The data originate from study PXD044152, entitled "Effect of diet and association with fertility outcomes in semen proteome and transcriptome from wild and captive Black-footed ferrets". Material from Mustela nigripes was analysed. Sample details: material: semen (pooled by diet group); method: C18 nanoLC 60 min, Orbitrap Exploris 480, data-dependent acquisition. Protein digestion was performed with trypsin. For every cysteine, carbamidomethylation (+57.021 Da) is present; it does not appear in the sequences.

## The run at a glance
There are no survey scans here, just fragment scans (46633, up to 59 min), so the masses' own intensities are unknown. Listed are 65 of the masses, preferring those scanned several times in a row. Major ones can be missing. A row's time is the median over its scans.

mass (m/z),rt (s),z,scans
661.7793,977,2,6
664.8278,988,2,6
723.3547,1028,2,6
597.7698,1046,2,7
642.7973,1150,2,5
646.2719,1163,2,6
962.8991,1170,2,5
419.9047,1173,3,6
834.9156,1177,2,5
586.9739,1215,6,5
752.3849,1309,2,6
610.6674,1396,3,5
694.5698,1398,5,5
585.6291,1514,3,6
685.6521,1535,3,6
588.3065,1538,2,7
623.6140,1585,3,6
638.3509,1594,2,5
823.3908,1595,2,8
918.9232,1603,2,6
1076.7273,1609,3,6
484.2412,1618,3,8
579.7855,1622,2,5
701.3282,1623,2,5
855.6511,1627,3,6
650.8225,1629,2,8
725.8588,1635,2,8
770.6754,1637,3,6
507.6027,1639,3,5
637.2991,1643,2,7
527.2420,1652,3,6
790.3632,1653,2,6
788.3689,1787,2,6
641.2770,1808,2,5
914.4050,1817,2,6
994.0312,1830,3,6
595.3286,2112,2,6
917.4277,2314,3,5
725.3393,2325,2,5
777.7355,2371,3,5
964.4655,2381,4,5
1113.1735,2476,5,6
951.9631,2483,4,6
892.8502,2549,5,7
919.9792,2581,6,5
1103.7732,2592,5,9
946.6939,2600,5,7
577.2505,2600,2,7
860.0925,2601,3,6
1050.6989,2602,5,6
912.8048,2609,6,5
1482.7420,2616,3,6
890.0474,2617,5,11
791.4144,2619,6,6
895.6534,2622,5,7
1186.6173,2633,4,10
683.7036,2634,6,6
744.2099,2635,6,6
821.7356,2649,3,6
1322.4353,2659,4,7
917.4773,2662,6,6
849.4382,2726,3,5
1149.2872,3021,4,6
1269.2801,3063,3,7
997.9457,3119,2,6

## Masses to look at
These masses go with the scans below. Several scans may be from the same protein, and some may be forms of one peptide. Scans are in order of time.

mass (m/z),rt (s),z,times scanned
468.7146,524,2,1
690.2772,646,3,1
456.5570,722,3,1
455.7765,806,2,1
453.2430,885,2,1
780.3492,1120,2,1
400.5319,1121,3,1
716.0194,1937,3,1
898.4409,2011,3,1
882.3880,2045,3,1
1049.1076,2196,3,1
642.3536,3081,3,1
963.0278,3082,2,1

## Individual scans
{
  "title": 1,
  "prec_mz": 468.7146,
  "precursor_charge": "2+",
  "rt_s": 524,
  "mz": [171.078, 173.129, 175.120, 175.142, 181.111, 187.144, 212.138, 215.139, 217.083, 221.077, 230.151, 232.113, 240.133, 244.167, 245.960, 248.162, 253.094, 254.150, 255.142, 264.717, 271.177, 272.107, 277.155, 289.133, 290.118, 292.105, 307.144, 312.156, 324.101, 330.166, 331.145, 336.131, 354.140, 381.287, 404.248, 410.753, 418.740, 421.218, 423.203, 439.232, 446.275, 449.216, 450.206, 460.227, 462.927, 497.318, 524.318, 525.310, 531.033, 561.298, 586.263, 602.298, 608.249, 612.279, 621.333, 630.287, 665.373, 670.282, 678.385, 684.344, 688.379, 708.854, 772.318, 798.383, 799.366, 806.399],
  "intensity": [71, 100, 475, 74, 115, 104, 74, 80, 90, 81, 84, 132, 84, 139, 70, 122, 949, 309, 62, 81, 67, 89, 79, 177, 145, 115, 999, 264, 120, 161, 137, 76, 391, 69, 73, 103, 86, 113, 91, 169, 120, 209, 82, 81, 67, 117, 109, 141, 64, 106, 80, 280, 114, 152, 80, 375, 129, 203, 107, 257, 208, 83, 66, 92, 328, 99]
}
Ranked matches: {"HDTLYCK": "probable"}
Source protein: Disintegrin and metalloproteinase domain-containing protein 30 (ADAM30, A0A8U0N7Z4, Mustela putorius)
Matched peaks: b2 = 253.09 | y2-H2O = 289.13 | y2-NH3 = 290.12 | y2 = 307.14 | DTL-H2O internal = 312.16 | DTL internal = 330.17 | b3-H2O = 336.13 | b3 = 354.14 | b4-H2O = 449.22 | a5 = 602.30 | b5-H2O = 612.28 | b5 = 630.29 | y5 = 684.34 | b6-H2O = 772.32 | y6 = 799.37

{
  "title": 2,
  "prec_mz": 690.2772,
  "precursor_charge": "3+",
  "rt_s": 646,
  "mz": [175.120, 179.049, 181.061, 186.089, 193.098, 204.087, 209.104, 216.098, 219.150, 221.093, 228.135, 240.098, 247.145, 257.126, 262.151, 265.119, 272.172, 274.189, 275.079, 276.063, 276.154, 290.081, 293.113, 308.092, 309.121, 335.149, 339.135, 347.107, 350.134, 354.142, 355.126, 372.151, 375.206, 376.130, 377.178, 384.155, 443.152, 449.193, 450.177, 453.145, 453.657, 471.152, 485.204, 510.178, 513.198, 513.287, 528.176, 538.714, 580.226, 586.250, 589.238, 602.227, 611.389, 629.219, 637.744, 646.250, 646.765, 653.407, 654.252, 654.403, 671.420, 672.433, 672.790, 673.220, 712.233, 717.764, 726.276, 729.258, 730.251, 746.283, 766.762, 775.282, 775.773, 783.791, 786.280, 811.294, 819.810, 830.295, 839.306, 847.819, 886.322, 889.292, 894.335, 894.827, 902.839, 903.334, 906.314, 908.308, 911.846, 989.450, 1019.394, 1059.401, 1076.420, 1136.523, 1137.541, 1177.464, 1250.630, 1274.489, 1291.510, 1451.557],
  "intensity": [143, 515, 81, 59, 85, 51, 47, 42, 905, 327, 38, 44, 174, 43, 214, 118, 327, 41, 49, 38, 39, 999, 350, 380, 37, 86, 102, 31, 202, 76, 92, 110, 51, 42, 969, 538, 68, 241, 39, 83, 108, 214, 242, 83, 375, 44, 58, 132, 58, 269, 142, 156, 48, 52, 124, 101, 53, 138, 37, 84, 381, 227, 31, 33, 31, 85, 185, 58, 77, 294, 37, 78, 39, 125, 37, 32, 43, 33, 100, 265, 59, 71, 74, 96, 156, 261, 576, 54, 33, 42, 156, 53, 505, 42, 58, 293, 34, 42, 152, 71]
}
Ranked matches: {"FVQGADCNTGLCCHNCR": "confident"}
Source protein: Disintegrin and metalloproteinase domain-containing protein 30 (ADAM30, A0A8U0N7Z4, Mustela putorius)
Matched peaks: y1 = 175.12 | a2 = 219.15 | b2 = 247.15 | QGA internal = 257.13 | y2 = 335.15 | QGAD internal = 372.15 | b3 = 375.21 | CNT internal = 376.13 | y3 = 449.19 | y6 2+ = 453.66 | y8 2+ = 538.71 | y9-H2O 2+ = 580.23 | y4 = 586.25 | y9 2+ = 589.24 | y10-NH3 2+ = 637.74 | y10 2+ = 646.25 | y11-NH3 2+ = 717.76 | y11 2+ = 726.28 | y5-NH3 = 729.26 | y5 = 746.28 | y12-NH3 2+ = 775.28 | y12 2+ = 783.79 | y14-NH3 2+ = 839.31 | y14 2+ = 847.82 | y6-NH3 = 889.29 | y15-H2O 2+ = 902.84 | y15-NH3 2+ = 903.33 | y6 = 906.31 | y15 2+ = 911.85 | y7 = 1019.39 | y8-NH3 = 1059.40 | y8 = 1076.42 | y9 = 1177.46 | y10-NH3 = 1274.49 | y10 = 1291.51 | y11 = 1451.56

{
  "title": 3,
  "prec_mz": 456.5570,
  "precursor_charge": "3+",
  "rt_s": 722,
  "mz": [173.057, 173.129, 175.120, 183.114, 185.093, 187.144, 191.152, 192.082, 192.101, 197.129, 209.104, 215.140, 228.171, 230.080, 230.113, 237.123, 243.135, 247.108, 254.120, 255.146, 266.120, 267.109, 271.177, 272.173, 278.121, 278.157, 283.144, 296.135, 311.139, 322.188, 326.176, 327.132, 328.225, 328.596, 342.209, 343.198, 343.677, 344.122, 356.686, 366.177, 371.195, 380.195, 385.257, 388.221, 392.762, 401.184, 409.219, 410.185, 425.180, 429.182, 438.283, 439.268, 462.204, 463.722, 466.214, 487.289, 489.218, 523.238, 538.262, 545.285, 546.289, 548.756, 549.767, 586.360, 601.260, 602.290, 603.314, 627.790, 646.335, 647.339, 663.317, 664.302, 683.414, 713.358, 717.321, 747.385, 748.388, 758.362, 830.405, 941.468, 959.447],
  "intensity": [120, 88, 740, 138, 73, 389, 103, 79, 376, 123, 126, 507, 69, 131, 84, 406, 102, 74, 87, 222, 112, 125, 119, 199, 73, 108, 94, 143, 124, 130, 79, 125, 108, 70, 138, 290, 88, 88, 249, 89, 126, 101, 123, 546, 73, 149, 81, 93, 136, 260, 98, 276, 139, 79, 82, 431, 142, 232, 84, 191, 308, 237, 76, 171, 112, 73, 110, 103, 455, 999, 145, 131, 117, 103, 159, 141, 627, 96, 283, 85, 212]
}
Ranked matches: {"ISAHELGHGMGMK": "probable"}
Source protein: Disintegrin and metalloproteinase domain-containing protein 30 (ADAM30, A0A8U0N7Z4, Mustela putorius)
Matched peaks: a2 = 173.13 | b2-H2O = 183.11 | y2 = 278.16 | b6 2+ = 326.18 | b4 = 409.22 | y4 = 466.21 | y5 = 523.24 | b5 = 538.26 | y10 2+ = 548.76 | y12 2+ = 627.79 | y7 = 717.32 | y8 = 830.41 | y9 = 959.45

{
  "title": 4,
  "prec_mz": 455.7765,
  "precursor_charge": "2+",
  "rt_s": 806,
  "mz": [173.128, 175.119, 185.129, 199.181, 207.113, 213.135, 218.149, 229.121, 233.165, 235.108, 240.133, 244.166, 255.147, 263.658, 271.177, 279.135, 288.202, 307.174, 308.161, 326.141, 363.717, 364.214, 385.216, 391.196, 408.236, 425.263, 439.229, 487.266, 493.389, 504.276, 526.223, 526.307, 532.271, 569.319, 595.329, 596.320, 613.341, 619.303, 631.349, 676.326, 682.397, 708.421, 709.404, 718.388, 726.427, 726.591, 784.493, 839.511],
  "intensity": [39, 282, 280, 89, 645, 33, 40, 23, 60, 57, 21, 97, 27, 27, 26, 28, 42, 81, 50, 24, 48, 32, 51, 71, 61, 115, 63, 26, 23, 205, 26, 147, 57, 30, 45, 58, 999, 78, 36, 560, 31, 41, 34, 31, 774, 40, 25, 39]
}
Ranked matches: {"ALISTHLR": "confident"}
Source protein: Disintegrin and metalloproteinase domain-containing protein 30 (ADAM30, A0A8U0N7Z4, Mustela putorius)
Matched peaks: y1 = 175.12 | b2 = 185.13 | y4-NH3 2+ = 255.15 | y4 2+ = 263.66 | y2-NH3 = 271.18 | y2 = 288.20 | y5 2+ = 307.17 | y6 2+ = 363.72 | y3-NH3 = 408.24 | y3 = 425.26 | ISTH internal = 439.23 | y4 = 526.31 | y5-H2O = 595.33 | y5-NH3 = 596.32 | y5 = 613.34 | y6-H2O = 708.42 | y6-NH3 = 709.40 | y6 = 726.43 | y7 = 839.51
Likely co-fragmented peptide: SFGDISER [z=2] - b2 = 235.11 | y3 = 391.20 | y4 = 504.28 | y5 = 619.30 | y6 = 676.33

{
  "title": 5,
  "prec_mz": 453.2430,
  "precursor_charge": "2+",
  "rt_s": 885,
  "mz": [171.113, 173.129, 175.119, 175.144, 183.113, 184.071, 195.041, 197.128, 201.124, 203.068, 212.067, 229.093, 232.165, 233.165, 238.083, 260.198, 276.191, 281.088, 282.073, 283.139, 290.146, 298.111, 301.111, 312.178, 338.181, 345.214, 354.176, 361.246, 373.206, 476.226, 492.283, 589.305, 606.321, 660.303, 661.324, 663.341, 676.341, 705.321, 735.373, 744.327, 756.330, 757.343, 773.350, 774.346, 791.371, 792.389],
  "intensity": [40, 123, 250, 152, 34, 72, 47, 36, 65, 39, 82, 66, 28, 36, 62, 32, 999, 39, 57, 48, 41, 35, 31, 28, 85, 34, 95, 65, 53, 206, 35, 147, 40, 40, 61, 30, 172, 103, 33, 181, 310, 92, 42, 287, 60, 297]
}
Ranked matches: {"LGENMTLK": "probable"}
Source protein: Elongation factor Ts, mitochondrial (TSFM, M3XSI0, Mustela putorius)
Matched peaks: b2 = 171.11 | y2 = 260.20 | y3 = 361.25 | y4 = 492.28 | y5-NH3 = 589.31 | y5 = 606.32 | y6 = 735.37 | y7 = 792.39

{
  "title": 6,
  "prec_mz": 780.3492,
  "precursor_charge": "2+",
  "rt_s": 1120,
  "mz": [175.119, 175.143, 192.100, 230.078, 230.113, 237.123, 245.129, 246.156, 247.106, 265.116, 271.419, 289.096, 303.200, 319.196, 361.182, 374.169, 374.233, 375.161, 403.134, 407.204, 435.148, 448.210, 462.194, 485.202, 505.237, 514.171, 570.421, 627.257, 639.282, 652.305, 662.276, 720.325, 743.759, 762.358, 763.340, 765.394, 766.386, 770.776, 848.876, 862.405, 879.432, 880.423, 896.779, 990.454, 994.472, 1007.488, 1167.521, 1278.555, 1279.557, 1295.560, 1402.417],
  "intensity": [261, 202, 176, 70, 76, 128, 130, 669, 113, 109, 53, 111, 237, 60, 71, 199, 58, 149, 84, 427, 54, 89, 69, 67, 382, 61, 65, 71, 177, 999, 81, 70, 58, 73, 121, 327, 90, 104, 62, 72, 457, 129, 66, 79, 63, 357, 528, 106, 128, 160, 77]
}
Ranked matches: {"YTQCQNIFGSDAR": "confident"}
Source protein: Disintegrin and metalloproteinase domain-containing protein 30 (ADAM30, A0A8U0N7Z4, Mustela putorius)
Matched peaks: y1 = 175.12 | TQ internal = 230.11 | a2 = 237.12 | y2 = 246.16 | b2-H2O = 247.11 | b2 = 265.12 | QC internal = 289.10 | y3 = 361.18 | y4 = 448.21 | y5 = 505.24 | y11-H2O 2+ = 639.28 | y6 = 652.31 | y7 = 765.39 | y8-NH3 = 862.41 | y8 = 879.43 | y9-NH3 = 990.45 | y9 = 1007.49 | y10 = 1167.52 | y11-NH3 = 1278.56 | y11-NH3 isotope = 1279.56

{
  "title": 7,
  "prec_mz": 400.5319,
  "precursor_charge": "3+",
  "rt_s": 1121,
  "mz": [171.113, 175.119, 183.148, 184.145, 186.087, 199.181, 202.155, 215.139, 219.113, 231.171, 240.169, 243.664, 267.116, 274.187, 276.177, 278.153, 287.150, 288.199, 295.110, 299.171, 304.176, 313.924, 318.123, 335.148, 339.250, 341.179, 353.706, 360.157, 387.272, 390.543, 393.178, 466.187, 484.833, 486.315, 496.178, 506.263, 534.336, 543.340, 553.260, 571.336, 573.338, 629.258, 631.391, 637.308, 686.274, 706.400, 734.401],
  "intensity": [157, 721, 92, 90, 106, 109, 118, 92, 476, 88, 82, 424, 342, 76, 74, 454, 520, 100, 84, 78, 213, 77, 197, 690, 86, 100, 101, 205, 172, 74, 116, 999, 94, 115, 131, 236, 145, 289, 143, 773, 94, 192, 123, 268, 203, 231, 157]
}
Ranked matches: {"FRPLGYMCR": "confident"}
Source protein: Disintegrin and metalloproteinase domain-containing protein 30 (ADAM30, A0A8U0N7Z4, Mustela putorius)
Matched peaks: LG internal = 171.11 | y1 = 175.12 | YM-CO internal = 267.12 | a2 = 276.18 | b2-NH3 = 287.15 | YM internal = 295.11 | b2 = 304.18 | y2-NH3 = 318.12 | y2 = 335.15 | y3 = 466.19 | a5 = 543.34 | b5 = 571.34 | y4 = 629.26 | y5 = 686.27 | a6 = 706.40 | b6 = 734.40

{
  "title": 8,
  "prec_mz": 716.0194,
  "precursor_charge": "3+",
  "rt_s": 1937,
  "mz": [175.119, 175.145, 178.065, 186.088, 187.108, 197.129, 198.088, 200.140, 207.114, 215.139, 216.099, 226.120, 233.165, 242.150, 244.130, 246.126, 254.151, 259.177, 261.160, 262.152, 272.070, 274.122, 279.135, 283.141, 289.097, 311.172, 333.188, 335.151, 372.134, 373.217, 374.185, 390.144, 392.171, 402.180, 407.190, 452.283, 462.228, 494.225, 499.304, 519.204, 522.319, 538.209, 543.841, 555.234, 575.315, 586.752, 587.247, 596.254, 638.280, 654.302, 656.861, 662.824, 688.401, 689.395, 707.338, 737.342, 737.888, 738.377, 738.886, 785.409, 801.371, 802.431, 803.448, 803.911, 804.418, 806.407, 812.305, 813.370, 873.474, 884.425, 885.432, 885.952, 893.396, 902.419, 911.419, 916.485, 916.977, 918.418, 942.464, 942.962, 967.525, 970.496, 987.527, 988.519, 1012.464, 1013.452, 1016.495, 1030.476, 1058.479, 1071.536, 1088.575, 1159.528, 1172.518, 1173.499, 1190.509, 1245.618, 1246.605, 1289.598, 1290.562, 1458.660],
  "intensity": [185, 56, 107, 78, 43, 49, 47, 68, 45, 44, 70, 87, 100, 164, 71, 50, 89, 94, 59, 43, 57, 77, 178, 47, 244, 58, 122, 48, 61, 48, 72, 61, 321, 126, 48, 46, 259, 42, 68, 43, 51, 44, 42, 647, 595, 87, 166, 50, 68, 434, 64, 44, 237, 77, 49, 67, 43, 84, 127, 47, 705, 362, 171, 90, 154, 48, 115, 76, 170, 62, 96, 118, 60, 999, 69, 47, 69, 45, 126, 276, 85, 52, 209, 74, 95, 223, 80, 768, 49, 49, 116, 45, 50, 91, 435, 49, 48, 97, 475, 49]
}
Ranked matches: {"DKYSGSVSSFTNANILEASR": "confident"}
Source protein: Disintegrin and metalloproteinase domain-containing protein 30 (ADAM30, A0A8U0N7Z4, Mustela putorius)
Matched peaks: y1 = 175.12 | b2-H2O = 226.12 | b2 = 244.13 | y2 = 262.15 | y3 = 333.19 | b3 = 407.19 | y4 = 462.23 | b4 = 494.23 | y5 = 575.32 | b6 = 638.28 | y6 = 688.40 | b7 = 737.34 | y7-NH3 = 785.41 | y7 = 802.43 | y8 = 873.47 | b9-H2O = 893.40 | b9 = 911.42 | b18 2+ = 942.96 | y9-NH3 = 970.50 | y9 = 987.53 | b10 = 1058.48 | y10-NH3 = 1071.54 | y10 = 1088.58 | b11 = 1159.53 | b14 = 1458.66

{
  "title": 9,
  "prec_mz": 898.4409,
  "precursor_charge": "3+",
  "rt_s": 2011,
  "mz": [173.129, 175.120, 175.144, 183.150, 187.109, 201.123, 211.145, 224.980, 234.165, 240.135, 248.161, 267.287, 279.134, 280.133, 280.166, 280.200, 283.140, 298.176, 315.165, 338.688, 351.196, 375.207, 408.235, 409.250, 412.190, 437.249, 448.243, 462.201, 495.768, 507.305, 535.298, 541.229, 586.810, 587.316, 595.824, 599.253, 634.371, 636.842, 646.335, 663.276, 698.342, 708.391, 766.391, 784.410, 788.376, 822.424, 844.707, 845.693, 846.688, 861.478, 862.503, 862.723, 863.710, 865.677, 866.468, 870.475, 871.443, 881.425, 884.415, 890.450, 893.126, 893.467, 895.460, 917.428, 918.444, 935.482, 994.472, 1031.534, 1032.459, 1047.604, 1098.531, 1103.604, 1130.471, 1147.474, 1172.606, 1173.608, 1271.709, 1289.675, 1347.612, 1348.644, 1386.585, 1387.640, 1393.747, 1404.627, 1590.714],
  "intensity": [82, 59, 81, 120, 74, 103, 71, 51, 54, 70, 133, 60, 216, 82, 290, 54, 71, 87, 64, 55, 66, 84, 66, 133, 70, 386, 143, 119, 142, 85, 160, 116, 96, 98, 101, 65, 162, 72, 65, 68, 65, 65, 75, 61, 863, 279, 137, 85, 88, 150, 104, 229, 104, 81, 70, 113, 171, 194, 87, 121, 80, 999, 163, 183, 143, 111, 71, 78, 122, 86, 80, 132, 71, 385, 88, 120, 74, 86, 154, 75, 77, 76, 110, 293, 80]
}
Ranked matches: {"LGQHVVGMAPLSVGSLDDEPGGEAETK": "confident"}
Source protein: Elongation factor Ts, mitochondrial (TSFM, M3XSI0, Mustela putorius)
Matched peaks: LS-CO internal = 173.13 | PL-CO internal = 183.15 | SV internal = 187.11 | LS internal = 201.12 | PL internal = 211.15 | y2 = 248.16 | PLS-H2O internal = 280.17 | PLS internal = 298.18 | y4 = 448.24 | b10 2+ = 495.77 | a5 = 507.31 | b5 = 535.30 | PGGEAE internal = 541.23 | b12-H2O 2+ = 586.81 | b12-NH3 2+ = 587.32 | b12 2+ = 595.82 | b6 = 634.37 | b13-NH3 2+ = 636.84 | y8 = 788.38 | b8 = 822.42 | b9 = 893.47 | y9 = 917.43 | y10 = 1032.46 | b11 = 1103.60 | y11 = 1147.47 | b12-H2O = 1172.61 | b12-NH3 = 1173.61 | b13-H2O = 1271.71 | y13 = 1347.61 | y14-H2O = 1386.59 | y14 = 1404.63 | y16 = 1590.71

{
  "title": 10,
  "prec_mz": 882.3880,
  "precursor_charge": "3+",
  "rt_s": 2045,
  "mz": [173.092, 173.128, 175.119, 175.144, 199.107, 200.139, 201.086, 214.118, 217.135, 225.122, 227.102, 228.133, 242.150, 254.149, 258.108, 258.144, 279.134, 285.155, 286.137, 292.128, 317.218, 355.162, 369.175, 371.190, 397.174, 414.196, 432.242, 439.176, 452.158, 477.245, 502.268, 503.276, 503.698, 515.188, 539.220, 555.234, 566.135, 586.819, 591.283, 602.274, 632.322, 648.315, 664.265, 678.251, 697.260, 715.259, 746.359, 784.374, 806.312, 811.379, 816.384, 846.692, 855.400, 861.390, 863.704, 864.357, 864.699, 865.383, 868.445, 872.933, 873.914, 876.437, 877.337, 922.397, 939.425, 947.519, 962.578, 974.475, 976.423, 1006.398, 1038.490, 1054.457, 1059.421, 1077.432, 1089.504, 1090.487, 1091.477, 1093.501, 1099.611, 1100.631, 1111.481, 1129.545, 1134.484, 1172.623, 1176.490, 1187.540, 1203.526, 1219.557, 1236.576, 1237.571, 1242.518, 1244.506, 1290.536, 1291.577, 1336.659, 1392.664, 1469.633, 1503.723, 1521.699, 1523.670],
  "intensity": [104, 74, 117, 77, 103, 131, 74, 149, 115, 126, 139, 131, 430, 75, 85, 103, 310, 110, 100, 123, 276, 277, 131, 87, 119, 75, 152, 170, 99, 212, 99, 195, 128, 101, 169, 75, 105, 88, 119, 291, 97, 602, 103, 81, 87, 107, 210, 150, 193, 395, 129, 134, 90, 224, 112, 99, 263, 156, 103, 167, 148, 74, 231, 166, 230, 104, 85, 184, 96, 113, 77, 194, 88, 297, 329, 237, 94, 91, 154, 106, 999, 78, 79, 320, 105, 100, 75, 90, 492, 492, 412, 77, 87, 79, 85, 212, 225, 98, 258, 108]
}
Ranked matches: {"EAPEQCYQAVNLMGDQYGNCGLK": "confident"}
Source protein: Disintegrin and metalloproteinase domain-containing protein 30 (ADAM30, A0A8U0N7Z4, Mustela putorius)
Matched peaks: a2 = 173.09 | b2 = 201.09 | AVN internal = 285.16 | y3 = 317.22 | PEQ internal = 355.16 | QCY internal = 452.16 | y4 = 477.25 | PEQC internal = 515.19 | b5 = 555.23 | y5 = 591.28 | y6 = 648.32 | PEQCY internal = 678.25 | b6-H2O = 697.26 | b6 = 715.26 | PEQCYQ internal = 806.31 | y7 = 811.38 | y8-NH3 = 922.40 | y8 = 939.43 | b8 = 1006.40 | y9 = 1054.46 | b9-H2O = 1059.42 | b9 = 1077.43 | y10 = 1111.48 | b10 = 1176.49 | y11 = 1242.52 | b11 = 1290.54 | y13 = 1469.63

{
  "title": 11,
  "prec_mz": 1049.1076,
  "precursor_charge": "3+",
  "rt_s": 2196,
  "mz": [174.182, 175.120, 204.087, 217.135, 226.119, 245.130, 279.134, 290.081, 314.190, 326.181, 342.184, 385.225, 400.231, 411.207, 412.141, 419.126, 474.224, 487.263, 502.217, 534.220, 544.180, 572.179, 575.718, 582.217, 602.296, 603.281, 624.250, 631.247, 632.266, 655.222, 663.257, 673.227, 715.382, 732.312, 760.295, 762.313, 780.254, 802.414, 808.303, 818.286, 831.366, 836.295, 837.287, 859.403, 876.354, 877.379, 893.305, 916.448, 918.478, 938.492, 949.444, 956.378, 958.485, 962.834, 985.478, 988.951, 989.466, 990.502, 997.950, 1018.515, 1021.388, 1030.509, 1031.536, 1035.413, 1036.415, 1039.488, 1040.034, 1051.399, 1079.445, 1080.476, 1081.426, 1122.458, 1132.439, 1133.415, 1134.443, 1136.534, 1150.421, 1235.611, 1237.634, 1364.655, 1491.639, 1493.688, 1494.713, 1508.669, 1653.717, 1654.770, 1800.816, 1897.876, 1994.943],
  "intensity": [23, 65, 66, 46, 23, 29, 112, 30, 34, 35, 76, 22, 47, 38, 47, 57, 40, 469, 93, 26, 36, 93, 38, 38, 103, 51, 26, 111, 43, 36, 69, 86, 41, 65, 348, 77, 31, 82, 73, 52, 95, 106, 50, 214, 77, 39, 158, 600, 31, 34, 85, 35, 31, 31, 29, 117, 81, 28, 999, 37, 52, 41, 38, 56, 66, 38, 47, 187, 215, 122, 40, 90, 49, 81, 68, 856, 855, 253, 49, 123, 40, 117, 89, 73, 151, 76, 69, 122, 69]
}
Ranked matches: {"NCHCTYGWAPPFCEEVGYGGSIDSGPAR with an M+1 precursor": "confident"}
Source protein: Disintegrin and metalloproteinase domain-containing protein 30 (ADAM30, A0A8U0N7Z4, Mustela putorius)
Matched peaks: y1 = 175.12 | PF-CO internal = 217.14 | GPA internal = 226.12 | PF internal = 245.13 | CE internal = 290.08 | y3-NH3 = 326.18 | PPF internal = 342.18 | y4 = 400.23 | b3 = 412.14 | CEE internal = 419.13 | y5 = 487.26 | PPFC internal = 502.22 | a4 = 544.18 | b4 = 572.18 | b9 2+ = 575.72 | y6 = 602.30 | b10 2+ = 624.25 | b5-H2O = 655.22 | b5 = 673.23 | y7 = 715.38 | y8 = 802.41 | b6-H2O = 818.29 | b6 = 836.30 | b7 = 893.31 | y10 = 916.45 | y18 2+ = 949.44 | y19-H2O 2+ = 988.95 | y19 2+ = 997.95 | b9-H2O = 1132.44 | b9-NH3 = 1133.42 | b19-H2O 2+ = 1134.44 | y12 = 1136.53 | b9 = 1150.42 | y13 = 1235.61 | y14 = 1364.66 | y15 = 1493.69 | y16 = 1653.72 | y17 = 1800.82 | y18 = 1897.88 | y19 = 1994.94

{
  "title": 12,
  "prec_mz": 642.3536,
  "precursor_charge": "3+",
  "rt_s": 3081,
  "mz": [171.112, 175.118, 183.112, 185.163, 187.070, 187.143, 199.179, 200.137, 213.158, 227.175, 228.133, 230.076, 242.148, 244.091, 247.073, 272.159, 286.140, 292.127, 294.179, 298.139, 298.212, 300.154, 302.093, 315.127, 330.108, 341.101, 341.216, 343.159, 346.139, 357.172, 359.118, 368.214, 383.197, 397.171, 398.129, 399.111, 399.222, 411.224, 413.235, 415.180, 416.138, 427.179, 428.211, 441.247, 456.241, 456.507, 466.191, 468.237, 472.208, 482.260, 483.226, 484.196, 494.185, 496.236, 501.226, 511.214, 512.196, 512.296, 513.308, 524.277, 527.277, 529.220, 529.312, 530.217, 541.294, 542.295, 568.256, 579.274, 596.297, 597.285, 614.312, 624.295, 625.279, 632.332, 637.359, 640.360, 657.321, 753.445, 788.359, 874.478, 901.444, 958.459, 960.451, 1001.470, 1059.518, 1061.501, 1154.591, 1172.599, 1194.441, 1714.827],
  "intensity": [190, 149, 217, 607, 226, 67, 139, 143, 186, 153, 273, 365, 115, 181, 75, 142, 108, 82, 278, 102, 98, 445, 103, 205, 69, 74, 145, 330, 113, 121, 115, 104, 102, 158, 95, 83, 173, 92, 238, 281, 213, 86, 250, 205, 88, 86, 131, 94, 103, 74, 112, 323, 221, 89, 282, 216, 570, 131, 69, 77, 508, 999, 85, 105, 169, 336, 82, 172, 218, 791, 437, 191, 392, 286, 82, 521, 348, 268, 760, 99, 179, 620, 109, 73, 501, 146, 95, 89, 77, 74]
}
Ranked matches: {"VIQDAILLTGIMDTFFK": "confident"}
Source protein: Disintegrin and metalloproteinase domain-containing protein 30 (ADAM30, A0A8U0N7Z4, Mustela putorius)
Matched peaks: a2 = 185.16 | b2 = 213.16 | LTG internal = 272.16 | y2 = 294.18 | AIL internal = 298.21 | DAI internal = 300.15 | QDA internal = 315.13 | b3 = 341.22 | IQD internal = 357.17 | DAIL internal = 413.24 | IQDA internal = 428.21 | y3 = 441.25 | b4 = 456.24 | DTFF internal = 511.21 | b5 = 527.28 | y4 = 542.30 | b6 = 640.36 | y5 = 657.32 | b7 = 753.45 | y6 = 788.36 | y7 = 901.44 | y8 = 958.46 | y9 = 1059.52 | y10-H2O = 1154.59 | y10 = 1172.60

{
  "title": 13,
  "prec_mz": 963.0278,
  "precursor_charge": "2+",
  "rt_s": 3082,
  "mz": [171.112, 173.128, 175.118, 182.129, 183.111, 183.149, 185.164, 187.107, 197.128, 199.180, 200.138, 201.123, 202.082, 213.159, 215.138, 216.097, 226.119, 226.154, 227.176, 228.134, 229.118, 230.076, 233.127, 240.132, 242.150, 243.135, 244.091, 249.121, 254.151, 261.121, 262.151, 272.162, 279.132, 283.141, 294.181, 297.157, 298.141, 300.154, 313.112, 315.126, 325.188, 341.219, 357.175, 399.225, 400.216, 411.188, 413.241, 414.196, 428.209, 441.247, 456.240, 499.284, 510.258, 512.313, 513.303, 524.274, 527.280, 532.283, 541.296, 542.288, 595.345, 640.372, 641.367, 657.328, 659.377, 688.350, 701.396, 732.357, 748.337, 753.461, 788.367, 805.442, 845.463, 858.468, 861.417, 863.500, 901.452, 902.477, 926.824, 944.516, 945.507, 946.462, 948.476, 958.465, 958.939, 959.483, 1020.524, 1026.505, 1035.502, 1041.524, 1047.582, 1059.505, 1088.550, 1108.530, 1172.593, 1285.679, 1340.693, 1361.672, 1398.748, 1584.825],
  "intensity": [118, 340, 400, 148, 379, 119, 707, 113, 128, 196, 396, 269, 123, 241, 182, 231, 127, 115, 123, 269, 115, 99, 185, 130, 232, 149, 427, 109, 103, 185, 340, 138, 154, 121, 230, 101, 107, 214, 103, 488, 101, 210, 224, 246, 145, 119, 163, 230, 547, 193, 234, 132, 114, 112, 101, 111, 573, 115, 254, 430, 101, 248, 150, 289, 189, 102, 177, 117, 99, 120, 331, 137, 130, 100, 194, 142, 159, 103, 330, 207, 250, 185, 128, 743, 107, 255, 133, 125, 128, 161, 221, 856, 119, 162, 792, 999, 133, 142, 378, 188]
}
The same neutral mass as scan 12, in a different charge state and at about the same time. The peaks in common include scan 12's y3, y4, y5, y6, y7, y8, y9 and y10.
Ranked matches: {"VIQDAILLTGIMDTFFK": "confident"}
Source protein: Disintegrin and metalloproteinase domain-containing protein 30 (ADAM30, A0A8U0N7Z4, Mustela putorius)
Matched peaks: a2 = 185.16 | b2 = 213.16 | LTG-H2O internal = 254.15 | LTG internal = 272.16 | y2 = 294.18 | DAI internal = 300.15 | QDA internal = 315.13 | b3 = 341.22 | IQD internal = 357.18 | IQDA internal = 428.21 | y3 = 441.25 | b4 = 456.24 | a5 = 499.28 | b5-NH3 = 510.26 | y4-H2O = 524.27 | b5 = 527.28 | y4 = 542.29 | b6 = 640.37 | y5 = 657.33 | b7 = 753.46 | y6 = 788.37 | y7 = 901.45 | y8 = 958.47 | y9-H2O = 1041.52 | y9 = 1059.51 | y10 = 1172.59 | y11 = 1285.68 | y12 = 1398.75 | y14 = 1584.83

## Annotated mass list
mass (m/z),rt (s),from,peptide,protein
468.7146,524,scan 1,HDTLYCK,ADAM30
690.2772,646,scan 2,FVQGADCNTGLCCHNCR,ADAM30
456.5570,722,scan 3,ISAHELGHGMGMK,ADAM30
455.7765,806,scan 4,ALISTHLR,ADAM30
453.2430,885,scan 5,LGENMTLK,TSFM
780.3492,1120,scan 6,YTQCQNIFGSDAR,ADAM30
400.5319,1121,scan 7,FRPLGYMCR,ADAM30
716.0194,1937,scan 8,DKYSGSVSSFTNANILEASR,ADAM30
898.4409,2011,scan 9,LGQHVVGMAPLSVGSLDDEPGGEAETK,TSFM
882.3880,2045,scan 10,EAPEQCYQAVNLMGDQYGNCGLK,ADAM30
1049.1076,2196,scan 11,NCHCTYGWAPPFCEEVGYGGSIDSGPAR with an M+1 precursor,ADAM30
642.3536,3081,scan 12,VIQDAILLTGIMDTFFK,ADAM30
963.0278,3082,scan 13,VIQDAILLTGIMDTFFK,ADAM30

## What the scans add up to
- Scans 1, 2, 3, 4, 6, 7, 8, 10, 11, 12 and 13: 10 peptides of Disintegrin and metalloproteinase domain-containing protein 30 (ADAM30, A0A8U0N7Z4, Mustela putorius). These scans cover residues 228-244, 318-357, 436-461, 507-542, 575-582 and 651-678 of its 733 residues.
- Scans 5 and 9: 2 peptides of Elongation factor Ts, mitochondrial (TSFM, M3XSI0, Mustela putorius). These scans cover residues 192-199 and 255-281 of its 324 residues.